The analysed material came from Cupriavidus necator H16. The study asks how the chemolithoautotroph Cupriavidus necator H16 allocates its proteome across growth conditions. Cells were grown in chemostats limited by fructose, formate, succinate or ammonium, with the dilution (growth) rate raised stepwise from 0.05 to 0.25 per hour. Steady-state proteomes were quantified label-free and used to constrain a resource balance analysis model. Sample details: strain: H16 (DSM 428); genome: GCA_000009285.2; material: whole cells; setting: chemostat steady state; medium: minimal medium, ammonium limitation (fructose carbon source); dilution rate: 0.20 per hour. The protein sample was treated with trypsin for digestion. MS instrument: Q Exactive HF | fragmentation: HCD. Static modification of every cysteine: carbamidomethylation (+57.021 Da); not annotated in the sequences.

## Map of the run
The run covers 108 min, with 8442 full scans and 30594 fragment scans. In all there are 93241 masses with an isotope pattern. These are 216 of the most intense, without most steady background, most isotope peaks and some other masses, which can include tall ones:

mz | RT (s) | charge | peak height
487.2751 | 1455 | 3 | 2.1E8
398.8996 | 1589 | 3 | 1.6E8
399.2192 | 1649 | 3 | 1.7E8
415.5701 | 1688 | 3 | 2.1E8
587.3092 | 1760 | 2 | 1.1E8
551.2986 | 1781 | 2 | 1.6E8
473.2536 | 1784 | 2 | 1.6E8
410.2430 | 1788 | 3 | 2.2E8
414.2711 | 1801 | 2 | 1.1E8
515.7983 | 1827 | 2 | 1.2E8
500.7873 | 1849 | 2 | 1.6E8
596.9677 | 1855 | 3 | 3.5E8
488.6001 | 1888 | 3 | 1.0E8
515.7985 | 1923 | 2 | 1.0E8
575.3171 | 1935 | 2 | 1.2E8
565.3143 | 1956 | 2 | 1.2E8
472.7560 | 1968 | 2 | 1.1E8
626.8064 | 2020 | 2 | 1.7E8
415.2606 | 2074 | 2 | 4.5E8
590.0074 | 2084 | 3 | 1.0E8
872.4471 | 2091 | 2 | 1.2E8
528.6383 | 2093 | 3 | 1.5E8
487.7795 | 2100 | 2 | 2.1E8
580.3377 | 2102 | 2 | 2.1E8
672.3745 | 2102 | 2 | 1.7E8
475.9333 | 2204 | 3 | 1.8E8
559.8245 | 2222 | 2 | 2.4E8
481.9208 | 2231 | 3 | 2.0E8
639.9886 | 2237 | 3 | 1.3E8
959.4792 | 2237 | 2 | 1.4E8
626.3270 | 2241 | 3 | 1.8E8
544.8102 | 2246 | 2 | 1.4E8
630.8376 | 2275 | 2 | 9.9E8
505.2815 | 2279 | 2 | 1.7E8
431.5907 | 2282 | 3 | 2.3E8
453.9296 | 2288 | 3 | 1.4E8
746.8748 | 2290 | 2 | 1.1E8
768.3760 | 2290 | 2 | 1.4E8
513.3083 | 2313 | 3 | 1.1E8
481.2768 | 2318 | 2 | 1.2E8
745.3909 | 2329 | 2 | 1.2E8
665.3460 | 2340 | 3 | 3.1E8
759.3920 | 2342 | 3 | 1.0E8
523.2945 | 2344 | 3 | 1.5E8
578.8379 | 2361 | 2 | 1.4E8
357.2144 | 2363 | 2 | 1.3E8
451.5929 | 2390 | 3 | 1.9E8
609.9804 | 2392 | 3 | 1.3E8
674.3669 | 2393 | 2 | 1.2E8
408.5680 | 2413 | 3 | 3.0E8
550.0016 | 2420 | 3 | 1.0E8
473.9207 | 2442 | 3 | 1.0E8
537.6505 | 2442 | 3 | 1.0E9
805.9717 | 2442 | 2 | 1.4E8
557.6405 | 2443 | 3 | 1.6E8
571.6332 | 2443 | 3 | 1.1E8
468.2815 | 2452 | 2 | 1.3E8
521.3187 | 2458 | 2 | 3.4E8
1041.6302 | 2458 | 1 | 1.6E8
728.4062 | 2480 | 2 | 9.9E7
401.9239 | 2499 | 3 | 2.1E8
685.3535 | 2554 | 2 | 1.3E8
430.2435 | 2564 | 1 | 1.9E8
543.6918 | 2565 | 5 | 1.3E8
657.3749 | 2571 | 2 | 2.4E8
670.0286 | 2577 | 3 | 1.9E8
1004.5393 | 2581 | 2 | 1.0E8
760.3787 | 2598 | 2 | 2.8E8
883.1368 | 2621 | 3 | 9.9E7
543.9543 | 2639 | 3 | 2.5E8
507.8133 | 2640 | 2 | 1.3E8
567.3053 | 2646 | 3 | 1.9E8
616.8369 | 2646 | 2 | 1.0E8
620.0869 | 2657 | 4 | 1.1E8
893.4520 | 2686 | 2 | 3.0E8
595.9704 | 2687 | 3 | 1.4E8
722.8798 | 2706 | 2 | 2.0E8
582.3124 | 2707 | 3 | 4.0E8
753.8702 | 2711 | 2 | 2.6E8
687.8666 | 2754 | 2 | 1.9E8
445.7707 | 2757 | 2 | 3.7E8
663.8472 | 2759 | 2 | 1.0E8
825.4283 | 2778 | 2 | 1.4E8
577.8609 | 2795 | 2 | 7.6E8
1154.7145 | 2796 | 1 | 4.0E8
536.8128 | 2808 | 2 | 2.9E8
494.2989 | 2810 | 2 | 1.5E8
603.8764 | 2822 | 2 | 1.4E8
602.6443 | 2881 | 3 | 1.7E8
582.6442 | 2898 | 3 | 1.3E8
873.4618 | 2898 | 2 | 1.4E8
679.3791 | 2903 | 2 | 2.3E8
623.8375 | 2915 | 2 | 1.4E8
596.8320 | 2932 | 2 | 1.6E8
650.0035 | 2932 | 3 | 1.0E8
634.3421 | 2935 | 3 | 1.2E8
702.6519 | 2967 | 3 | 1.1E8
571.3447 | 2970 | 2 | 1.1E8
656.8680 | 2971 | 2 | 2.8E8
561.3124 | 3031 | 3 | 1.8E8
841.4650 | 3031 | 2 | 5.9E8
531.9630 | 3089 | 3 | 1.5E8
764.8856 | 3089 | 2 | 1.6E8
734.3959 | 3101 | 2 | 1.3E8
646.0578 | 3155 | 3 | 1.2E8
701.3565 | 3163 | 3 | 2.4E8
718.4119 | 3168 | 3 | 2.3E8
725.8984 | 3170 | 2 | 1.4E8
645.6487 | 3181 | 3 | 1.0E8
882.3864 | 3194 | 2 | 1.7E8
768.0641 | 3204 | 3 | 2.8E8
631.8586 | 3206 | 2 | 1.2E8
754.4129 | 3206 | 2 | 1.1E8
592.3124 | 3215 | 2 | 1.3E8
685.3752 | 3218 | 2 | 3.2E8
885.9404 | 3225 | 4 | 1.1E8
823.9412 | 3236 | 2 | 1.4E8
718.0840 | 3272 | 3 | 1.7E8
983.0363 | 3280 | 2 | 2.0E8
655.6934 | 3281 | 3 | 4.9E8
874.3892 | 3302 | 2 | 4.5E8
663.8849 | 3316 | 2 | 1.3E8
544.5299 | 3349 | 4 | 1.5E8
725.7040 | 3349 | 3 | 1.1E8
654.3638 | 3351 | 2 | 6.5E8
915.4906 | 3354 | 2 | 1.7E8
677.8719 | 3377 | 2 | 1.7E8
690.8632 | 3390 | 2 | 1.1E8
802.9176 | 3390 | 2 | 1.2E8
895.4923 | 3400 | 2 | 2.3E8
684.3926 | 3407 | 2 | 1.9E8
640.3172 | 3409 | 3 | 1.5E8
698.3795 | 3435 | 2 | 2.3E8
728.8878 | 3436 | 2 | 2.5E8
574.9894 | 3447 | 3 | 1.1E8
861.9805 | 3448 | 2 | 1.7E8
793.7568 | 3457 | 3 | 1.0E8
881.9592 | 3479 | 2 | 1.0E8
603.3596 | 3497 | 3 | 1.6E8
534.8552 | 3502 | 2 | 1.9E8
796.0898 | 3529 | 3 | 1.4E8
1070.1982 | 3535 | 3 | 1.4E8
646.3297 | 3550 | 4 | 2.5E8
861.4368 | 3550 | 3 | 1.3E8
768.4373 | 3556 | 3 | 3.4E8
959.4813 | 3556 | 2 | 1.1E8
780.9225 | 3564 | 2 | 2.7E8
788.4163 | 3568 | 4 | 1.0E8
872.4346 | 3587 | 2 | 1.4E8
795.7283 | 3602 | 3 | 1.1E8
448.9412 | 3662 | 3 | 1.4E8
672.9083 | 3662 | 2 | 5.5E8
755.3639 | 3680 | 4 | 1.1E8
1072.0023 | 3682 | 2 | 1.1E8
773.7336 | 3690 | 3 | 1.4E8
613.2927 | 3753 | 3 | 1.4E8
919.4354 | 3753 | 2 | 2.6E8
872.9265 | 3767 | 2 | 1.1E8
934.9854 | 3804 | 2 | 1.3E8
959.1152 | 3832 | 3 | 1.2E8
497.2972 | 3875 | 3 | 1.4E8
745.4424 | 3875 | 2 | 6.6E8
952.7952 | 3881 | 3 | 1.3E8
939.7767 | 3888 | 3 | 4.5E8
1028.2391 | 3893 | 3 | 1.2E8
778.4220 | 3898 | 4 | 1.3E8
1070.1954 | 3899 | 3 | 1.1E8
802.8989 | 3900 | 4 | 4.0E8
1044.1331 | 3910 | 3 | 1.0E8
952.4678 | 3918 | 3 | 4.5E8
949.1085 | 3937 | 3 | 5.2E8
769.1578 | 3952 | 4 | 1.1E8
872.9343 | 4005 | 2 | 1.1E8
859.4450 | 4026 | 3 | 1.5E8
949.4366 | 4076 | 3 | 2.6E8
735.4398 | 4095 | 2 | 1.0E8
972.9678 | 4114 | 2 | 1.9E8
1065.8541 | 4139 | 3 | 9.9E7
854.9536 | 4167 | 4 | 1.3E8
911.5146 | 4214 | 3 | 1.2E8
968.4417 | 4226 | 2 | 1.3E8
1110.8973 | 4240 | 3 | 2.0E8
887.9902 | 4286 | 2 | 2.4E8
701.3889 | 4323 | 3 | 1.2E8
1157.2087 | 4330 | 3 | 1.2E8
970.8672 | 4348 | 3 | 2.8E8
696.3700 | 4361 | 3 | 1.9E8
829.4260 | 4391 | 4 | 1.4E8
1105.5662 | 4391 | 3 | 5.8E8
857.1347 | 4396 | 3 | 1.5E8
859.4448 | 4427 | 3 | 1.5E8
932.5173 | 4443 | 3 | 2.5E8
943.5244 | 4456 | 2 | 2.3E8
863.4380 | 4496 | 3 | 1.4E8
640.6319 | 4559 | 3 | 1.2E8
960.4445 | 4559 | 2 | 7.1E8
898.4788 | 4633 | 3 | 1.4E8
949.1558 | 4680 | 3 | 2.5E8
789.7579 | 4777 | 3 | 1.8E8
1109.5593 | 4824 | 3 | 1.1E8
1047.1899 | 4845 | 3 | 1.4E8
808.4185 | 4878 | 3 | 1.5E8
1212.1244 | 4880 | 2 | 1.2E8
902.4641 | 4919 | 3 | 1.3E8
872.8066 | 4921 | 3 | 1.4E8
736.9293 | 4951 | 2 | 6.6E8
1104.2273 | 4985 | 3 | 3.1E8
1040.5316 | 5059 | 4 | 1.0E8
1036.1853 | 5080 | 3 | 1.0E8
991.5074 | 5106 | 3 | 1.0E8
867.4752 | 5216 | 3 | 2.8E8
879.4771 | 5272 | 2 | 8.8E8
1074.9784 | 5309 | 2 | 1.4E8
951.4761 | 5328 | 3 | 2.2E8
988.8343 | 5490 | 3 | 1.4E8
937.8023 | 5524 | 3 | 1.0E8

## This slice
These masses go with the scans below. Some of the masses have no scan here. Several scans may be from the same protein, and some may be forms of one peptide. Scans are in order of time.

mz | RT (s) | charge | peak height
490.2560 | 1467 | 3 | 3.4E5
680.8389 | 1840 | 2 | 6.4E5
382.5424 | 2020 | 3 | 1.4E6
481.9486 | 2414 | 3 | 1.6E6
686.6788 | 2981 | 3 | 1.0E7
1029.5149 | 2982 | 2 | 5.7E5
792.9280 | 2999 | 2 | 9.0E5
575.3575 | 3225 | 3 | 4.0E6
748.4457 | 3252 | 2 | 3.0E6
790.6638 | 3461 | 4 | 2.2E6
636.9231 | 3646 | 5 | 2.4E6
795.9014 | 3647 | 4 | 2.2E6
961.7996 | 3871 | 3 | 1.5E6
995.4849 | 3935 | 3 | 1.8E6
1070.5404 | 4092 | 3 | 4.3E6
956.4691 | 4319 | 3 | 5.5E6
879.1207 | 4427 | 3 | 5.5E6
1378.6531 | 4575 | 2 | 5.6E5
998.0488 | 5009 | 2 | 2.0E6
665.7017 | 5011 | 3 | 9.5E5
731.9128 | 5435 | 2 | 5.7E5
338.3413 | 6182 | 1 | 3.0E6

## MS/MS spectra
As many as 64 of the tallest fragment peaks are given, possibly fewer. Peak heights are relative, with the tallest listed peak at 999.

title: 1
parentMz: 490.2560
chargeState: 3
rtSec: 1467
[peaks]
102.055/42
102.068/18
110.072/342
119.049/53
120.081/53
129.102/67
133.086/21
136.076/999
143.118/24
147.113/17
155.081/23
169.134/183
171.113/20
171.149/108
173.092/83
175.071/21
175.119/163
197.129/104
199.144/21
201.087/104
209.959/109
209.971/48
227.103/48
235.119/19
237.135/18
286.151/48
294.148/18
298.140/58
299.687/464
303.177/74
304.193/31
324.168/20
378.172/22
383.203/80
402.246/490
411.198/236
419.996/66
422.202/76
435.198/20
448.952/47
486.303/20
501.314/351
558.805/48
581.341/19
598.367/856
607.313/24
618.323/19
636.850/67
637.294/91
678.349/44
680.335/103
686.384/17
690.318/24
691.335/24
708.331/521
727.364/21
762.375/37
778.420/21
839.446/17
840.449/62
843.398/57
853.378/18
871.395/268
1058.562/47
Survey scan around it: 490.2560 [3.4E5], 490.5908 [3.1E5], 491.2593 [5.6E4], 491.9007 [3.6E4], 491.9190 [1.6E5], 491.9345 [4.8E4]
Peaks accounted for: y1 +R 175.119, y2 +Q 303.177, y3 +V 402.246, y4 +V 501.314, y5 +P 598.367, y5^2 299.687, y9 1058.562, b2 +SS 175.071, b4 +VH 411.198, b6 +PE 637.294, b7 +A 708.331, b8 +Y 871.395, y2-NH3 286.151, y5-NH3 581.341, b7-H2O 690.318, b8-H2O 853.378, a4 383.203, a7 680.335, a8 843.398, int PV-CO 169.134, int VV-CO 171.149, int EA-CO 173.092, int PV 197.129, int VV 199.144, int EA 201.087, int PE 227.103, int HP 235.119, int VH 237.135, int PEA 298.140, int SVH 324.168, int HPEA 435.198, immonium E 102.055, immonium H 110.072, immonium Y 136.076
Leading candidate: SSVHPEAYPVVQR, 99%

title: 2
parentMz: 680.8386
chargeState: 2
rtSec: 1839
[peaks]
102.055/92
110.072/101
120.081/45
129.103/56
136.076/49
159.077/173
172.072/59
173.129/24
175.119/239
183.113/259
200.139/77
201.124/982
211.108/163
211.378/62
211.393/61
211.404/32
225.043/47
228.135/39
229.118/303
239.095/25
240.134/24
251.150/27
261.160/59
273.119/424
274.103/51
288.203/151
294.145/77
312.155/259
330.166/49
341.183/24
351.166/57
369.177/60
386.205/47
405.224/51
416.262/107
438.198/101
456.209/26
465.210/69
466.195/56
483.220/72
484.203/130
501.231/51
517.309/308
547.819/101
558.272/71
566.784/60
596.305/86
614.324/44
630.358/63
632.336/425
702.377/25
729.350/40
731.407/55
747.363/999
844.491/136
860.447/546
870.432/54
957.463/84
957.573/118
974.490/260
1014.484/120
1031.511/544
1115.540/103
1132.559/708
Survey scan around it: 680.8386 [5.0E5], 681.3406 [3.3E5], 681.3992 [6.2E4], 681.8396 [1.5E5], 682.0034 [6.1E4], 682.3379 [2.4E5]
Peaks accounted for: y1 +R 175.119, y2 +L 288.203, y3 +Q 416.262, y4 +T 517.309, y5 +D 632.336, y6 +D 747.363, y7 +L 860.447, y8 +N 974.490, y9 +G 1031.511, y10 +T 1132.559, y10^2 566.784, b2 +EV 229.118, b3 +T 330.166, b5 +GN 501.231, y8-NH3 957.463, y9-NH3 1014.484, y10-NH3 1115.540, y10-NH3^2 558.272, b2-H2O 211.108, b3-H2O 312.155, b4-H2O 369.177, b5-H2O 483.220, b5-NH3 484.203, b6-H2O 596.305, a1 102.055, a2 201.124, int TG 159.077, int GN 172.072, int NL-CO 200.139, int NL 228.135, int TGN 273.119, int TGNL 386.205
Leading candidate: EVTGNLDDTQLR, 99%

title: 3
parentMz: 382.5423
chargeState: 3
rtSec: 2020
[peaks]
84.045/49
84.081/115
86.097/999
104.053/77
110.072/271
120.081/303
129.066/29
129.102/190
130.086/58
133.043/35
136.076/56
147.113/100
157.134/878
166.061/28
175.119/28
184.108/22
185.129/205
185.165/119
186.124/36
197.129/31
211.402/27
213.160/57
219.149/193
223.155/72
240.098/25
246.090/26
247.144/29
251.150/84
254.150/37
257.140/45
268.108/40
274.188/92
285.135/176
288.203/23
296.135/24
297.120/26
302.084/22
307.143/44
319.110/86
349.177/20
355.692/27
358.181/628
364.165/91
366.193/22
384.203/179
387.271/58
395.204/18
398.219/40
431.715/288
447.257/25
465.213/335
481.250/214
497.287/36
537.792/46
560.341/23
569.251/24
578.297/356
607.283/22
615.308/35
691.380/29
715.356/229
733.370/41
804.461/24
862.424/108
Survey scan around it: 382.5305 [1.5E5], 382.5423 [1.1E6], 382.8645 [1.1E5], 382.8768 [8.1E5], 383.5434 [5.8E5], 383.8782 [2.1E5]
Peaks accounted for: y1 +K 147.113, y2 +C 307.143, y3 +G 364.165, y4 +T 465.213, y5 +I 578.297, y6 +H 715.356, y6^2 358.181, y7 +F 862.424, y7^2 431.715, y8^2 +V 481.250, y9^2 +L 537.792, b2 +AL 185.129, y1-H2O 129.102, y1-NH3 130.086, y6-H2O^2 349.177, a2 157.134, int LV-CO 185.165, int LV 213.160, int VF-CO 219.149, int HI-CO 223.155, int VF 247.144, int HI 251.150, int FH-CO 257.140, int FH 285.135, int VFH 384.203, int FHI 398.219, int LVFH 497.287, immonium K-NH3 84.081, immonium L/I 86.097, immonium H 110.072, immonium F 120.081, immonium C(cam) 133.043
Leading candidate: ALVFHITGCK, 99%

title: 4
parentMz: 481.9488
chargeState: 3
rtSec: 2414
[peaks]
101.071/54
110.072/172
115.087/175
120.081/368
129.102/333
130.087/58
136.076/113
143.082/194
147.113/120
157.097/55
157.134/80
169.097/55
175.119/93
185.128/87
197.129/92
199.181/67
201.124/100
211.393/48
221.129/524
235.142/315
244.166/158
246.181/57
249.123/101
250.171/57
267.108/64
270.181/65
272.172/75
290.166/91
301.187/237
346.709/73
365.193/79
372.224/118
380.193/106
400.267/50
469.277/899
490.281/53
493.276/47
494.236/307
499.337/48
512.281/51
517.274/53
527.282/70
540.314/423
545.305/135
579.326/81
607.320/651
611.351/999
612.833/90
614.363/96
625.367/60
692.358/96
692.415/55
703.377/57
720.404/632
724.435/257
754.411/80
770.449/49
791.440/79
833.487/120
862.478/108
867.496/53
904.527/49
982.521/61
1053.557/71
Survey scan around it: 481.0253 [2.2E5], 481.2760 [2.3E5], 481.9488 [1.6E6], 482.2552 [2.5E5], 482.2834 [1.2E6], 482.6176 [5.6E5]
Peaks accounted for: y1 +K 147.113, y2 +P 244.166, y3 +G 301.187, y4 +A 372.224, y5 +P 469.277, y5^2 235.142, y6 +A 540.314, y7 +A 611.351, y8 +L 724.435, b3 +NLH 365.193, b4 +E 494.236, b5 +L 607.320, b6 +L 720.404, b7 +L 833.487, b8 +A 904.527, y1-H2O 129.102, y1-NH3 130.087, b6-NH3 703.377, a5 579.326, int AA-CO 115.087, int AA 143.082, int LA-CO 157.134, int AP 169.097, int LA 185.128, int HE 267.108, int LHE 380.193, int LHEL 493.276, immonium H 110.072
Leading candidate: NLHELLLAAPAGPK, 99%
Further peaks fit a co-eluting peptide: QLDIVKPEDLGVDVKPR/4 at m/z 481.02, with y1 175.119, y2 272.172, y3 400.267, y4 499.337, y5 614.363, y7 770.449

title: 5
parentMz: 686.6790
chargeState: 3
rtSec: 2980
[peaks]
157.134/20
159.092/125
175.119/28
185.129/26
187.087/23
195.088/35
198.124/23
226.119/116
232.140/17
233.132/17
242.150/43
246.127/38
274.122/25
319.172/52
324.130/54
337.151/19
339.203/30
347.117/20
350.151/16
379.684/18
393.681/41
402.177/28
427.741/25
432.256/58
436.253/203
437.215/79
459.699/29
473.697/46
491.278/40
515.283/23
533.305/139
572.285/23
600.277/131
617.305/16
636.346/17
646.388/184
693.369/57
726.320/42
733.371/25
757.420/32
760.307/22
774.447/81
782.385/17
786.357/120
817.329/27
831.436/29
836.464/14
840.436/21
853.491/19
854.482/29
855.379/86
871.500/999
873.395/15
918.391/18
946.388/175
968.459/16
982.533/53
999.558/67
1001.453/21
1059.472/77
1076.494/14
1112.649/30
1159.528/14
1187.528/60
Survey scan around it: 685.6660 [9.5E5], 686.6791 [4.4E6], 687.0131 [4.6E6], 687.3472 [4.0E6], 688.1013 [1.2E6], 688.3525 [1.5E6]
Peaks accounted for: y1 +R 175.119, y2 +G 232.140, y3 +S 319.172, y4 +L 432.256, y5 +T 533.305, y6 +L 646.388, y7 +Q 774.447, y8 +P 871.500, y8^2 436.253, y9 +Q 999.558, y10 +L 1112.649, b2 +GH 195.088, b3 +E 324.130, b4 +L 437.215, b5 +Y 600.277, b6 +W 786.357, b6^2 393.681, b7 +C 946.388, b7^2 473.697, b8 +L 1059.472, b9 +Q 1187.528, y7-NH3 757.420, y8-H2O 853.491, y8-NH3^2 427.741, y9-NH3 982.533, y9-H2O^2 491.278, a5 572.285, a7 918.391, a9 1159.528, int QP-CO 198.124, int QP 226.119, int LQ 242.150, int CL-CO 246.127, int CL 274.122, int LQP 339.203, int WC 347.117, int YW 350.151, int CLQ 402.177, immonium W 159.092
Leading candidate: GHELYWCLQPQLTLSGR, 99%

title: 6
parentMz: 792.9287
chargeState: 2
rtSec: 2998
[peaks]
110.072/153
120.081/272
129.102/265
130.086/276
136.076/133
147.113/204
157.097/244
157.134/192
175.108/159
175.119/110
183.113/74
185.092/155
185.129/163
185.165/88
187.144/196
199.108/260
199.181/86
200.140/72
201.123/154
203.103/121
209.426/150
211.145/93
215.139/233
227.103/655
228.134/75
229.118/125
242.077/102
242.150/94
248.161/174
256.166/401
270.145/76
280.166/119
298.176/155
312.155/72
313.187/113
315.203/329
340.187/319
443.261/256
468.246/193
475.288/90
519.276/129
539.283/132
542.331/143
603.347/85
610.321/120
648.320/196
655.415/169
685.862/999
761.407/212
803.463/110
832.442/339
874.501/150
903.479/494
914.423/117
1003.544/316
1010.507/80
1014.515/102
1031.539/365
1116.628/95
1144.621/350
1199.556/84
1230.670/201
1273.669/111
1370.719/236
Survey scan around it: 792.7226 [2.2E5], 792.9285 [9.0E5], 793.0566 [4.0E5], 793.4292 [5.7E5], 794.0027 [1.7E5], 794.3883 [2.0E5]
Peaks accounted for: y1 +K 147.113, y2 +T 248.161, y5 +AAE 519.276, y6 +E 648.320, y7 +I 761.407, y8 +A 832.442, y9 +A 903.479, y10 +Q 1031.539, y11 +L 1144.621, y12 +E 1273.669, y13 +P 1370.719, y13^2 685.862, b2 +LT 215.139, y1-H2O 129.102, y1-NH3 130.086, y10-NH3 1014.515, a2 187.144, int LQA 313.187, int PEL 340.187, int PELQ 468.246, int PELQA 539.283, int PELQAA 610.321
Leading candidate: LTPELQAAIEAAETK, 99%
Further peaks fit a co-eluting peptide: GVVVNIEATVQSIQK/2 at m/z 792.95, with b2 157.097, b3 256.166, y4 475.288, y5 603.347, y7 803.463, y8 874.501, y9 1003.544, y10 1116.628, y11 1230.670

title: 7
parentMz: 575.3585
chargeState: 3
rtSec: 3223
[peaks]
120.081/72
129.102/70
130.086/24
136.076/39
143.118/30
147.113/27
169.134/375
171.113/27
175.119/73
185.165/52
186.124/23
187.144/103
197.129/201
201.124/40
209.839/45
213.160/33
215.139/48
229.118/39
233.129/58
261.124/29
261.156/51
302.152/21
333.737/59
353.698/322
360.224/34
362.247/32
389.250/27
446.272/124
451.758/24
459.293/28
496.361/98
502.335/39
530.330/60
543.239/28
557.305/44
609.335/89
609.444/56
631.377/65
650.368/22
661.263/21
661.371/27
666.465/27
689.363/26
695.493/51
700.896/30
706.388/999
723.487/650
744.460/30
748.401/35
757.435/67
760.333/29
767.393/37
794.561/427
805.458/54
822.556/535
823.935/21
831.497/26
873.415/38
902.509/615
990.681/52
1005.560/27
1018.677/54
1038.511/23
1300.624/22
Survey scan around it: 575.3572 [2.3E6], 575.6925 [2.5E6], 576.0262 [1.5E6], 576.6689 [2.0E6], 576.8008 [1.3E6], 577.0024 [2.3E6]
Peaks accounted for: y1 +R 175.119, y4 +SLA 446.272, y5 +Y 609.335, y6 +P 706.388, y6^2 353.698, y7 +V 805.458, y8 +P 902.509, y8^2 451.758, b4 496.361, b5 +I 609.444, b6 +G 666.465, b6^2 333.737, b7 +G 723.487, b7^2 362.247, b8 +V 822.556, b10 +PV 1018.677, y6-NH3 689.363, a7 695.493, a8 794.561, a10 990.681, int IG-CO 143.118, int VP-CO 169.134, int IG 171.113, int VP 197.129, int SL 201.124, int PY-CO 233.129, int PY 261.124, immonium Y 136.076
Leading candidate: RILLIGGVPVPYSLAR, 99%
Further peaks fit a co-eluting peptide: VEGQELLVMREEDIMAVVNK/4 at m/z 576.30, with y1 147.113, b2 229.118, y2 261.156, y3 360.224, y4 459.293, y5 530.330, b5 543.239, y6 661.371

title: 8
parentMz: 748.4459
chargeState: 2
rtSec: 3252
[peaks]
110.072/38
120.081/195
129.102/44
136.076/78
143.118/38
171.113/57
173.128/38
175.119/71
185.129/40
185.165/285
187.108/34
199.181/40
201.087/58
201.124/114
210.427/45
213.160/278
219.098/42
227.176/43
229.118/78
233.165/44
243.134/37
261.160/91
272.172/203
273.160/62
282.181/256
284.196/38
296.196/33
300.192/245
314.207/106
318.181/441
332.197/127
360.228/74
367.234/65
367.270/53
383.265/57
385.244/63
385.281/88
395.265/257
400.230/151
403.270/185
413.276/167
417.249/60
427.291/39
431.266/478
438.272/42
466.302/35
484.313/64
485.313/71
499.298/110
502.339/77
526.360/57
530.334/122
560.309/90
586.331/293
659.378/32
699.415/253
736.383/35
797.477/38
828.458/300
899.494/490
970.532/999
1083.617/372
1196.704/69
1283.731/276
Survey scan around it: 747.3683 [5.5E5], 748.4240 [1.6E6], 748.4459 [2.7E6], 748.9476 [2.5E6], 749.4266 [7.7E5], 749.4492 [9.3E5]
Peaks accounted for: y1 +R 175.119, y2 +P 272.172, y3 +Q 400.230, y4 +V 499.298, y5 +S 586.331, y6 +L 699.415, y7 +E 828.458, y8 +A 899.494, y9 +A 970.532, y10 +I 1083.617, y11 +L 1196.704, y12 +S 1283.731, b2 +IV 213.160, b3 +S 300.192, b4 +L 413.276, b5 +I 526.360, b8 +AAE 797.477, b3-H2O 282.181, b4-H2O 395.265, a2 185.165, a4 385.281, int SL-CO 173.128, int IA 185.129, int VS 187.108, int LI-CO 199.181, int AE 201.087, int SL 201.124, int LI 227.176, int EL 243.134, int SLI-H2O 296.196, int SLI 314.207, int SLIA 385.244
Leading candidate: IVSLIAAELSVQPR, 99%

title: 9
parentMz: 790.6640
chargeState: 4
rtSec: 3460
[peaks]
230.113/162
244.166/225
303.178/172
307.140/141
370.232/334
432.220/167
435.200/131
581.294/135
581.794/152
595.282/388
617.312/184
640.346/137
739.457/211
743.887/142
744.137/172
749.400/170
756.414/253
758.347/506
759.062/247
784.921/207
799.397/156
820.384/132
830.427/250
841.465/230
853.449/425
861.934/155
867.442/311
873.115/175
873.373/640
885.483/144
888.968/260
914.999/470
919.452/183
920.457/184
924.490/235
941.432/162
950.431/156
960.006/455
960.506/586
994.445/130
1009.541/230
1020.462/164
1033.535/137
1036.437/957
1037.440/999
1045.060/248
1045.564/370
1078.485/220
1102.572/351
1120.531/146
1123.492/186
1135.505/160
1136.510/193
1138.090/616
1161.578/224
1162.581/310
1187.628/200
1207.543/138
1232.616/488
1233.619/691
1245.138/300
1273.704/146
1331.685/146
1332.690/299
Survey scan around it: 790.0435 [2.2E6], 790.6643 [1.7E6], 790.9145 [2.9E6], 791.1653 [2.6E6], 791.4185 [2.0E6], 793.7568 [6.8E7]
Peaks accounted for: y6 739.457, y6^2 370.232, y11^2 640.346, y13^2 +AF 749.400, y14^2 +A 784.921, y15^2 +H 853.449, y16^2 +A 888.968, y17^2 +A 924.490, y18^2 +A 960.006, y19^2 +V 1009.541, y20^2 +A 1045.060, y21^2 +D 1102.572, y22^2 +A 1138.090, y22^3 759.062, y23^2 +V 1187.628, y24^2 +D 1245.138, y24^3 830.427, y25^3 +Q 873.115, b19^2 867.442, y18^2 13C 960.506, y20^2 13C 1045.564
Leading candidate: VALGTTQDVADAVAAAHAAFPAWADTPPLRR, 99%
Further peaks fit a co-eluting peptide: IVDEPHEVLEAVYDYYEQR/3 at m/z 789.71, with y2 303.178, y3 432.220, y4 595.282, y5 758.347, b7 820.384, y6 873.373, b8 919.452, y7 1036.437, y8 1135.505, b10 1161.578, b11 1232.616, b12 1331.685

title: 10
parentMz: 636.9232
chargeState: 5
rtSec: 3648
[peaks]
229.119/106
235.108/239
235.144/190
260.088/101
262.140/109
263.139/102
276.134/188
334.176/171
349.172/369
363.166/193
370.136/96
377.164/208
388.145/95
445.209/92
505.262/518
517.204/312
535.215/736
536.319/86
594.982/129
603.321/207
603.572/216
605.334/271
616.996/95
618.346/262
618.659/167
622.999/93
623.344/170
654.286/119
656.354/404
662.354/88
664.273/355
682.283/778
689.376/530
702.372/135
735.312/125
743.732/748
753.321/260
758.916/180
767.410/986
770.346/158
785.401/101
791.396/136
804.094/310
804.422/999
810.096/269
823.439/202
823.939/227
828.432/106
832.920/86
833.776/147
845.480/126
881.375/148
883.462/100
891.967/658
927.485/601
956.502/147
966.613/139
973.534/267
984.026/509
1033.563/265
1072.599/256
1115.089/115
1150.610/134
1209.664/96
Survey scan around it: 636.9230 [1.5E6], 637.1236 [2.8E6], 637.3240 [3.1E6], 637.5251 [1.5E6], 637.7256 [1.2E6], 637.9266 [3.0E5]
Peaks accounted for: y2 +DK 262.140, y3 +S 349.172, y5 +GV 505.262, y6 +L 618.346, y8 +NL 845.480, y9 +Q 973.534, y10 +V 1072.599, y11 +H 1209.664, y11^2 605.334, y13^2 +GH 702.372, y14^2 +I 758.916, y15^2 +E 823.439, y16^2 +H 891.967, y16^3 594.982, y17^2 +A 927.485, y17^3 618.659, y18^2 +I 984.026, y18^3 656.354, y19^2 +V 1033.563, y19^3 689.376, y20^2 +Y 1115.089, y20^3 743.732, y21^2 +A 1150.610, y21^3 767.410, y22^3 +Q 810.096, y23^3 +A 833.776, b3 +FGA 276.134, b4 +S 363.166, b6 +GD 535.215, b7 +F 682.283, b8 +A 753.321, b9 +Q 881.375, y9-NH3 956.502, b6-H2O 517.204, b7-H2O 664.273, b8-H2O 735.312, a7 654.286, int AY 235.108, int YV-CO 235.144, int SGD 260.088, int YV 263.139, int AYV 334.176, y15^2 13C 823.939
Leading candidate: FGASGDFAQAYVIAHEIGHHVQNLLGVSDK, 99%

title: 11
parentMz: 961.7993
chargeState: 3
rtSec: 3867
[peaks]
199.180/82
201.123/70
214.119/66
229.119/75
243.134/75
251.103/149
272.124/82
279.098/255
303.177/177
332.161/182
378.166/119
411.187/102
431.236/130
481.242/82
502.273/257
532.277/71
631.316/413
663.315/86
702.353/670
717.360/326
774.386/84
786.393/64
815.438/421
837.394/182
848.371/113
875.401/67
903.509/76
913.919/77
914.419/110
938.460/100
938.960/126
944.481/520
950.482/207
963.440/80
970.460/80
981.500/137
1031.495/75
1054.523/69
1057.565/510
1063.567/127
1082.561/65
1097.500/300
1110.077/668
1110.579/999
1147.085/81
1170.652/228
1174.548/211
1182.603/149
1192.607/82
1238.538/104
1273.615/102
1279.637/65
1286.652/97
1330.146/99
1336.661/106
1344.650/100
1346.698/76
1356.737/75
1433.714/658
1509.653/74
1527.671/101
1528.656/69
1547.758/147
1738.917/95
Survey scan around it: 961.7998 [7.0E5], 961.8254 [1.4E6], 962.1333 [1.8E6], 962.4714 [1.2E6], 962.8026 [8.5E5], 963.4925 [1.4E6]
Peaks accounted for: y3 +GAR 303.177, y4 +Q 431.236, y5 +A 502.273, y6 +E 631.316, y7 +A 702.353, y8 +L 815.438, y9 +E 944.481, y10 +L 1057.565, y11 +L 1170.652, y12 +W 1356.737, b10 1238.538, b13 +TST 1527.671, b15^2 +WL 913.919, b16^2 +L 970.460, b10-CH4SO 1174.548, b13-H2O 1509.653, b14-H2O^2 848.371, int AEA 272.124, b15^2 13C 914.419
Leading candidate: KDPPFDM(ox)EYVTSTWLLELAEAQGAR, 90%

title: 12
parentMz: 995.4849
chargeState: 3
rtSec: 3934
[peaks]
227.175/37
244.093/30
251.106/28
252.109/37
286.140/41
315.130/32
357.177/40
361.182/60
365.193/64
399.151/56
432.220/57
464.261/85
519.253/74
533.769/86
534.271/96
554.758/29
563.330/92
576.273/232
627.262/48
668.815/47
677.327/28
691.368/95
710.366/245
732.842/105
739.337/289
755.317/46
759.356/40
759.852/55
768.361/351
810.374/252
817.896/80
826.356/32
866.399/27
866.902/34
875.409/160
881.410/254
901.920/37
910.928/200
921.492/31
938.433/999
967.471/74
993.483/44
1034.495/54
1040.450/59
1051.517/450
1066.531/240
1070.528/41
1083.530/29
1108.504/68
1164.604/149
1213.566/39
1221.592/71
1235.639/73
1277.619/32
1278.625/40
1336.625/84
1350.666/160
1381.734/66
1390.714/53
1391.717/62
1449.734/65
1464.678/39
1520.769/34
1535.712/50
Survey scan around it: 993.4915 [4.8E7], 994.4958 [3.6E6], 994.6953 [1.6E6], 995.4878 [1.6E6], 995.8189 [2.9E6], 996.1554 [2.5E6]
Peaks accounted for: y3 +GER 361.182, y4 +A 432.220, y5 +S 519.253, y6 +G 576.273, y7 +Y 739.337, y8 +A 810.374, y9 +A 881.410, y10 +G 938.433, y11 +I 1051.517, y12 +L 1164.604, y13 +A 1235.639, y14 +D 1350.666, y15 +V 1449.734, y16 +A 1520.769, b2 +NH 252.109, b3 +L 365.193, b4 +V 464.261, b5 +V 563.330, b6 +M(ox) 710.366, b9 +PDA 993.483, b10 +D 1108.504, b10^2 554.758, b11 +L 1221.592, b12 +D 1336.625, b12^2 668.815, b13 +Q 1464.678, b13^2 732.842, b14 +A 1535.712, b14^2 768.361, b15^2 +V 817.896, b16^2 +D 875.409, b17^2 +A 910.928, b18^2 +L 967.471, y11-NH3 1034.495, b14-H2O^2 759.356, b14-NH3^2 759.852, b16-H2O^2 866.399, b16-NH3^2 866.902, b17-H2O^2 901.920, int LI 227.175, int DQ 244.093, int AVD 286.140, int DQA 315.130, int LDQ 357.177, int PDAD 399.151, int PDADLD 627.262
Leading candidate: NHLVVM(ox)PDADLDQAVDALIGAAYGSAGER, 99%

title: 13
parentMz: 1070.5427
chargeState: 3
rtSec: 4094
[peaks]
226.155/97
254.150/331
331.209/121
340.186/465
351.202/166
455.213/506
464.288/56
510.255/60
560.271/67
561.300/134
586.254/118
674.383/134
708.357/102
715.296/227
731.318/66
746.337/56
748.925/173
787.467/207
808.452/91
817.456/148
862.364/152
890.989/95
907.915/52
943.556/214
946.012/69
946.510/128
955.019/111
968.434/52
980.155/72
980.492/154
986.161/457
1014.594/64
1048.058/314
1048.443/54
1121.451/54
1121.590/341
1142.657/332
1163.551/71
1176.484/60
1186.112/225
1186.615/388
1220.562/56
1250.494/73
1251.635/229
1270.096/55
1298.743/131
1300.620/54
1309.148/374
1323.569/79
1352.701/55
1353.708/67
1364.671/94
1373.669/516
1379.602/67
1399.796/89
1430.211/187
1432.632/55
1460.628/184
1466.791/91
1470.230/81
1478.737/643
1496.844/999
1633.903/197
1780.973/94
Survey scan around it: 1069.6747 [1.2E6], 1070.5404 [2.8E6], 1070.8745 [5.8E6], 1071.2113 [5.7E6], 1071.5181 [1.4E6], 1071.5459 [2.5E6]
Peaks accounted for: nothing assigned
Leading candidate: none found

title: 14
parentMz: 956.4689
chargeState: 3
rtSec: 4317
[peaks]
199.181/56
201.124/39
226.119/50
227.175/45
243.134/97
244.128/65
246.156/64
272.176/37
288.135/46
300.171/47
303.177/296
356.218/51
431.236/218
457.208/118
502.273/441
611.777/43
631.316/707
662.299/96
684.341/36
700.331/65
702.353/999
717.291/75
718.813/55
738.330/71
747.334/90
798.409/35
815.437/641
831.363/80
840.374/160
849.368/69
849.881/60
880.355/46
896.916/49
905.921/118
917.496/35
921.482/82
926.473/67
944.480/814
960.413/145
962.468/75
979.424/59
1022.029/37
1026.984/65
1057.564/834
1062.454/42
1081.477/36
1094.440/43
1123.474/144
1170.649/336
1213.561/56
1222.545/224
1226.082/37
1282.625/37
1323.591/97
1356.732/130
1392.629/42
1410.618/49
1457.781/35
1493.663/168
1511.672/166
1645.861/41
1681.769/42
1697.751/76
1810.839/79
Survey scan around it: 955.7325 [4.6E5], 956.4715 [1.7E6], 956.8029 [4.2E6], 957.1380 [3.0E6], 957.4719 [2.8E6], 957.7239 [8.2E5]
Relative to scan 11, this peptide measures about 15.99 Da lighter. The peaks in common include that scan's y5, y6, y7, y8, y9, y10, y11 and y12. Shifted by that mass, divided by the ion's charge: scan 11's b10 to 1222.545, b13 to 1511.672, b15^2 to 905.921, b16^2 to 962.468.
Peaks accounted for: y2 +AR 246.156, y3 +G 303.177, y4 +Q 431.236, y5 +A 502.273, y6 +E 631.316, y7 +A 702.353, y8 +L 815.437, y9 +E 944.480, y10 +L 1057.564, y11 +L 1170.649, y12 +W 1356.732, y13 +T 1457.781, y15 +TS 1645.861, b2 +KD 244.128, b6 700.331, b7 +M 831.363, b8 +E 960.413, b9 +Y 1123.474, b10 +V 1222.545, b10^2 611.777, b11 +T 1323.591, b11^2 662.299, b12 +S 1410.618, b13 +T 1511.672, b14 +W 1697.751, b15 +L 1810.839, b15^2 905.921, b16^2 +L 962.468, b17^2 +E 1026.984, y7-H2O 684.341, y8-NH3 798.409, y9-H2O 926.473, b2-H2O 226.119, b13-H2O 1493.663, b13-H2O^2 747.334, b14-H2O^2 840.374, b15-H2O^2 896.916, int LL-CO 199.181, int VT 201.124, int LL 227.175, int LE 243.134, int WL-CO 272.176, int TW 288.135, int WL 300.171, int LLE 356.218, int DPPF 457.208, int PPFDME 717.291
Leading candidate: KDPPFDMEYVTSTWLLELAEAQGAR, 99%

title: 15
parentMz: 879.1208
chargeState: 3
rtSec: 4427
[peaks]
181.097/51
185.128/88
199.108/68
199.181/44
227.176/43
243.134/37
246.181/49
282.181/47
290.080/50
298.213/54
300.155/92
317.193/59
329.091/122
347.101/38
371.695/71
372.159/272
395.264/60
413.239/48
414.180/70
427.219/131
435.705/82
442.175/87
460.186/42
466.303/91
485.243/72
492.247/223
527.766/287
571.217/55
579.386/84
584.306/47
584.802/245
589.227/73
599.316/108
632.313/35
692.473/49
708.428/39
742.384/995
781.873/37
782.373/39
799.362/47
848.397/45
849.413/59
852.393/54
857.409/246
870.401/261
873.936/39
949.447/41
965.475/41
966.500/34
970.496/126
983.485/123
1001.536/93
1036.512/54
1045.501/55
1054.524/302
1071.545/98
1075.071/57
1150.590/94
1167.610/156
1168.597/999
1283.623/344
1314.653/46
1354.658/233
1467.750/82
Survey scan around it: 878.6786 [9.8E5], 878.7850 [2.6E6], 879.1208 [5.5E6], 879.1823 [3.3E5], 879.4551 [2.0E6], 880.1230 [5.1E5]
Peaks accounted for: y3 +AAR 317.193, y7 742.384, y7^2 371.695, y8 +D 857.409, y9 +L 970.496, y10 +T 1071.545, y11 +P 1168.597, y11^2 584.802, y12 +D 1283.623, y13 +A 1354.658, y14 +L 1467.750, b2 +EC 290.080, b3 +G 347.101, b4 +L 460.186, b5 +E 589.227, b7 +PL 799.362, b8 +A 870.401, b9 +L 983.485, b10 +A 1054.524, b11 +L 1167.610, y10-NH3^2 527.766, y11-H2O 1150.590, b3-H2O 329.091, b4-H2O 442.175, b5-H2O 571.217, b8-H2O 852.393, b9-H2O 965.475, b10-H2O 1036.512, int PT-H2O 181.097, int LA 185.128, int PT 199.108, int LL-CO 199.181, int LL 227.176, int LE 243.134, int PLA 282.181, int LAL 298.213, int GLE 300.155, int PLAL 395.264, int LLAD 413.239, int DPTL 427.219, int PLALA 466.303, int PLALAL 579.386
Leading candidate: ECGLEPLALALLADPTLDPQAEAAR with an M+1 precursor, 99%

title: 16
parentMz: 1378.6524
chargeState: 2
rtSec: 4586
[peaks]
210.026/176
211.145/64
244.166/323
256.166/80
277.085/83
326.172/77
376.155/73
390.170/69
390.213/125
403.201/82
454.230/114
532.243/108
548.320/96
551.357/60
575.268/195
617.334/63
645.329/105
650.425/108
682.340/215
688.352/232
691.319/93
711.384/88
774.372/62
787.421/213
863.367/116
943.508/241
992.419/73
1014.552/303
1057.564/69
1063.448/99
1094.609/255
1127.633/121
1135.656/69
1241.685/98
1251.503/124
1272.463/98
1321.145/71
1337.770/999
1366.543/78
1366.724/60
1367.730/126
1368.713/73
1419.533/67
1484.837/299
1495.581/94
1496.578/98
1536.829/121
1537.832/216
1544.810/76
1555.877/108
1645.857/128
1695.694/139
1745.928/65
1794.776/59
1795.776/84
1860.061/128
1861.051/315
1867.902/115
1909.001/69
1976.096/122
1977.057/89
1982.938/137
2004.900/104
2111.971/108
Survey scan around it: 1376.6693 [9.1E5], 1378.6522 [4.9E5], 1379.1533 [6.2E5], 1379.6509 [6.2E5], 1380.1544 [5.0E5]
Peaks accounted for: y10 1057.564, y14 1544.810, y15 +T 1645.857
Leading candidate: DPPFDM(ox)EYVTSTWLLELAEAQGAR with an M+1 precursor, 60%

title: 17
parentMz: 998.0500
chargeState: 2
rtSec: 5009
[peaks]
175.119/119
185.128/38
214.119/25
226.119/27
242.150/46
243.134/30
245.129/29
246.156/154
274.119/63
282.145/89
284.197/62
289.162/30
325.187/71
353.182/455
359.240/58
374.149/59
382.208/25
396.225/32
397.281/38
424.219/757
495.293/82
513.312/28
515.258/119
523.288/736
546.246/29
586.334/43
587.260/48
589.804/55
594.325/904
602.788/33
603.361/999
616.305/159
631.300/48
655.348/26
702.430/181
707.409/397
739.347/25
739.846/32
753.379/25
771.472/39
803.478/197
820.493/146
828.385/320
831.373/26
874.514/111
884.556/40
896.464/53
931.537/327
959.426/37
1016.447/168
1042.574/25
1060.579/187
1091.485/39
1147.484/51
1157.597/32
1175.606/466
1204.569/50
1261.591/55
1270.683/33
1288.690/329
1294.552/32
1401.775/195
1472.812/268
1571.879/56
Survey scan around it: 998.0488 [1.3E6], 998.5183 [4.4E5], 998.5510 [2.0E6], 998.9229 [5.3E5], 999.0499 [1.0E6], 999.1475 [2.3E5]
Peaks accounted for: y1 +R 175.119, y2 +A 246.156, y3 +I 359.240, y5 +PF 603.361, y6 +V 702.430, y7 +T 803.478, y8 +A 874.514, y9 +G 931.537, y10 +E 1060.579, y11 +D 1175.606, y12 +L 1288.690, y13 +L 1401.775, y14 +A 1472.812, y15 +V 1571.879, b3 +(pyro)-QVA 282.145, b4 +A 353.182, b5 +A 424.219, b6 +V 523.288, b7 +A 594.325, b8 +L 707.409, b9 +L 820.493, y5-NH3 586.334, y10-H2O 1042.574, y11-H2O 1157.597, y12-H2O 1270.683, a4 325.187, a5 396.225, a6 495.293, int AL 185.128, int AAA 214.119, int VAA 242.150, int PF 245.129, int VAL 284.197, int VALL 397.281
Leading candidate: (pyro)-QVAAAVALLDEGATVPFIAR, 99%

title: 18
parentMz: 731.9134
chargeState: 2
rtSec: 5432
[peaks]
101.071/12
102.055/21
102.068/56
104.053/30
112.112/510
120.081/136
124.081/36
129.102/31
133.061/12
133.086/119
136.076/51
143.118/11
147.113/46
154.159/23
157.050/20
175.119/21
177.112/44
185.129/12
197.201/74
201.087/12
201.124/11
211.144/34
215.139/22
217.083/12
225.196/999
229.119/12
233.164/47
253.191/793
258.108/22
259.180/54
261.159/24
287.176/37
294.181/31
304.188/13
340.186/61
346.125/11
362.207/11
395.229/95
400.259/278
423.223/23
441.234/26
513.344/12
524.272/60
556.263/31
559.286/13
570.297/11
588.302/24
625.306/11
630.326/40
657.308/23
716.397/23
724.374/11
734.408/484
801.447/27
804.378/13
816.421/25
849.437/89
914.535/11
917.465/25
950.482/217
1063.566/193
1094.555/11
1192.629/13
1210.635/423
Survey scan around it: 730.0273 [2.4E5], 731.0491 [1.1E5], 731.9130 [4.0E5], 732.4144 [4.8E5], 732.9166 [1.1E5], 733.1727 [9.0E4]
Peaks accounted for: y1 +K 147.113, y2 +F 294.181, y3 +T 395.229, y4 +E 524.272, y6 +PL 734.408, y7 +D 849.437, y8 +T 950.482, y9 +I 1063.566, y10 +F 1210.635, b2 +(+26)-IL 253.191, b3 +F 400.259, b4 +I 513.344, y1-H2O 129.102, y6-H2O 716.397, y10-H2O 1192.629, a1 112.112, a2 225.196, int PL 211.144, int IT 215.139, int TD 217.083, int LF-CO 233.164, int LF 261.159, int PLE 340.186, int FIT 362.207, int PLET 441.234, int PLETF 588.302, immonium E 102.055, immonium F 120.081
Leading candidate: (+26)-ILFITDPLETFK, 80%

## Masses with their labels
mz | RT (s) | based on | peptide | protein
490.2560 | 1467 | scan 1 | SSVHPEAYPVVQR | tex
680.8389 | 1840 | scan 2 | EVTGNLDDTQLR | tex
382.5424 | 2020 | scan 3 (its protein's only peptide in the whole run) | ALVFHITGCK | priB (rests on one peptide)
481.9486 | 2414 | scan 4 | NLHELLLAAPAGPK | tex
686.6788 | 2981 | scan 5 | GHELYWCLQPQLTLSGR | gshB
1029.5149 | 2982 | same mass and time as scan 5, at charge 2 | GHELYWCLQPQLTLSGR | gshB
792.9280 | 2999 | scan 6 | LTPELQAAIEAAETK | tex
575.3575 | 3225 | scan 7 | RILLIGGVPVPYSLAR | gshB
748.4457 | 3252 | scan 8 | IVSLIAAELSVQPR | tex
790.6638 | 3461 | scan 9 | VALGTTQDVADAVAAAHAAFPAWADTPPLRR | mmsA2
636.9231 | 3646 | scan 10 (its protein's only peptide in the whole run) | FGASGDFAQAYVIAHEIGHHVQNLLGVSDK | Metalloprotease (Q0K5R0) (rests on one peptide)
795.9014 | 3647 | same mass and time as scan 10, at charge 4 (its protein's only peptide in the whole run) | FGASGDFAQAYVIAHEIGHHVQNLLGVSDK | Metalloprotease (Q0K5R0) (rests on one peptide)
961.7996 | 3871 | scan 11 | KDPPFDM(ox)EYVTSTWLLELAEAQGAR | gshB
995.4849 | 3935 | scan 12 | NHLVVM(ox)PDADLDQAVDALIGAAYGSAGER | mmsA2
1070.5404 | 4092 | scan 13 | unknown | -
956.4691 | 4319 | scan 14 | KDPPFDMEYVTSTWLLELAEAQGAR | gshB
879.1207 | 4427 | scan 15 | ECGLEPLALALLADPTLDPQAEAAR with an M+1 precursor | tex
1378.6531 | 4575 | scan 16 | DPPFDM(ox)EYVTSTWLLELAEAQGAR with an M+1 precursor (uncertain) | gshB, if the peptide is right
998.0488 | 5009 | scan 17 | (pyro)-QVAAAVALLDEGATVPFIAR | tex
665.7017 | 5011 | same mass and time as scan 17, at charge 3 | (pyro)-QVAAAVALLDEGATVPFIAR | tex
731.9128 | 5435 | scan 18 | (+26)-ILFITDPLETFK (uncertain) | gshB, if the peptide is right
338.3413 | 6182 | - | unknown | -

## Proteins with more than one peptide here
- Scans 1, 2, 4, 6, 8, 15 and 17: 7 peptides of Transcriptional accessory protein (tex, Q0KBQ7). These scans cover residues 12-45, 49-60, 89-103, 126-150, 324-337 and 578-590 of its 784 residues.
- Scans 5, 7, 11 and 14: 3 peptides of Glutathione synthetase (gshB, Q0KEU7). These scans cover residues 31-47, 86-110 and 209-224 of its 317 residues. Scans 16 and 18 may belong here too.
- Scans 9 and 12: 2 peptides of methylmalonate-semialdehyde dehydrogenase (CoA acylating) (mmsA2, Q0K5K0). These scans cover residues 46-76 and 263-291 of its 508 residues.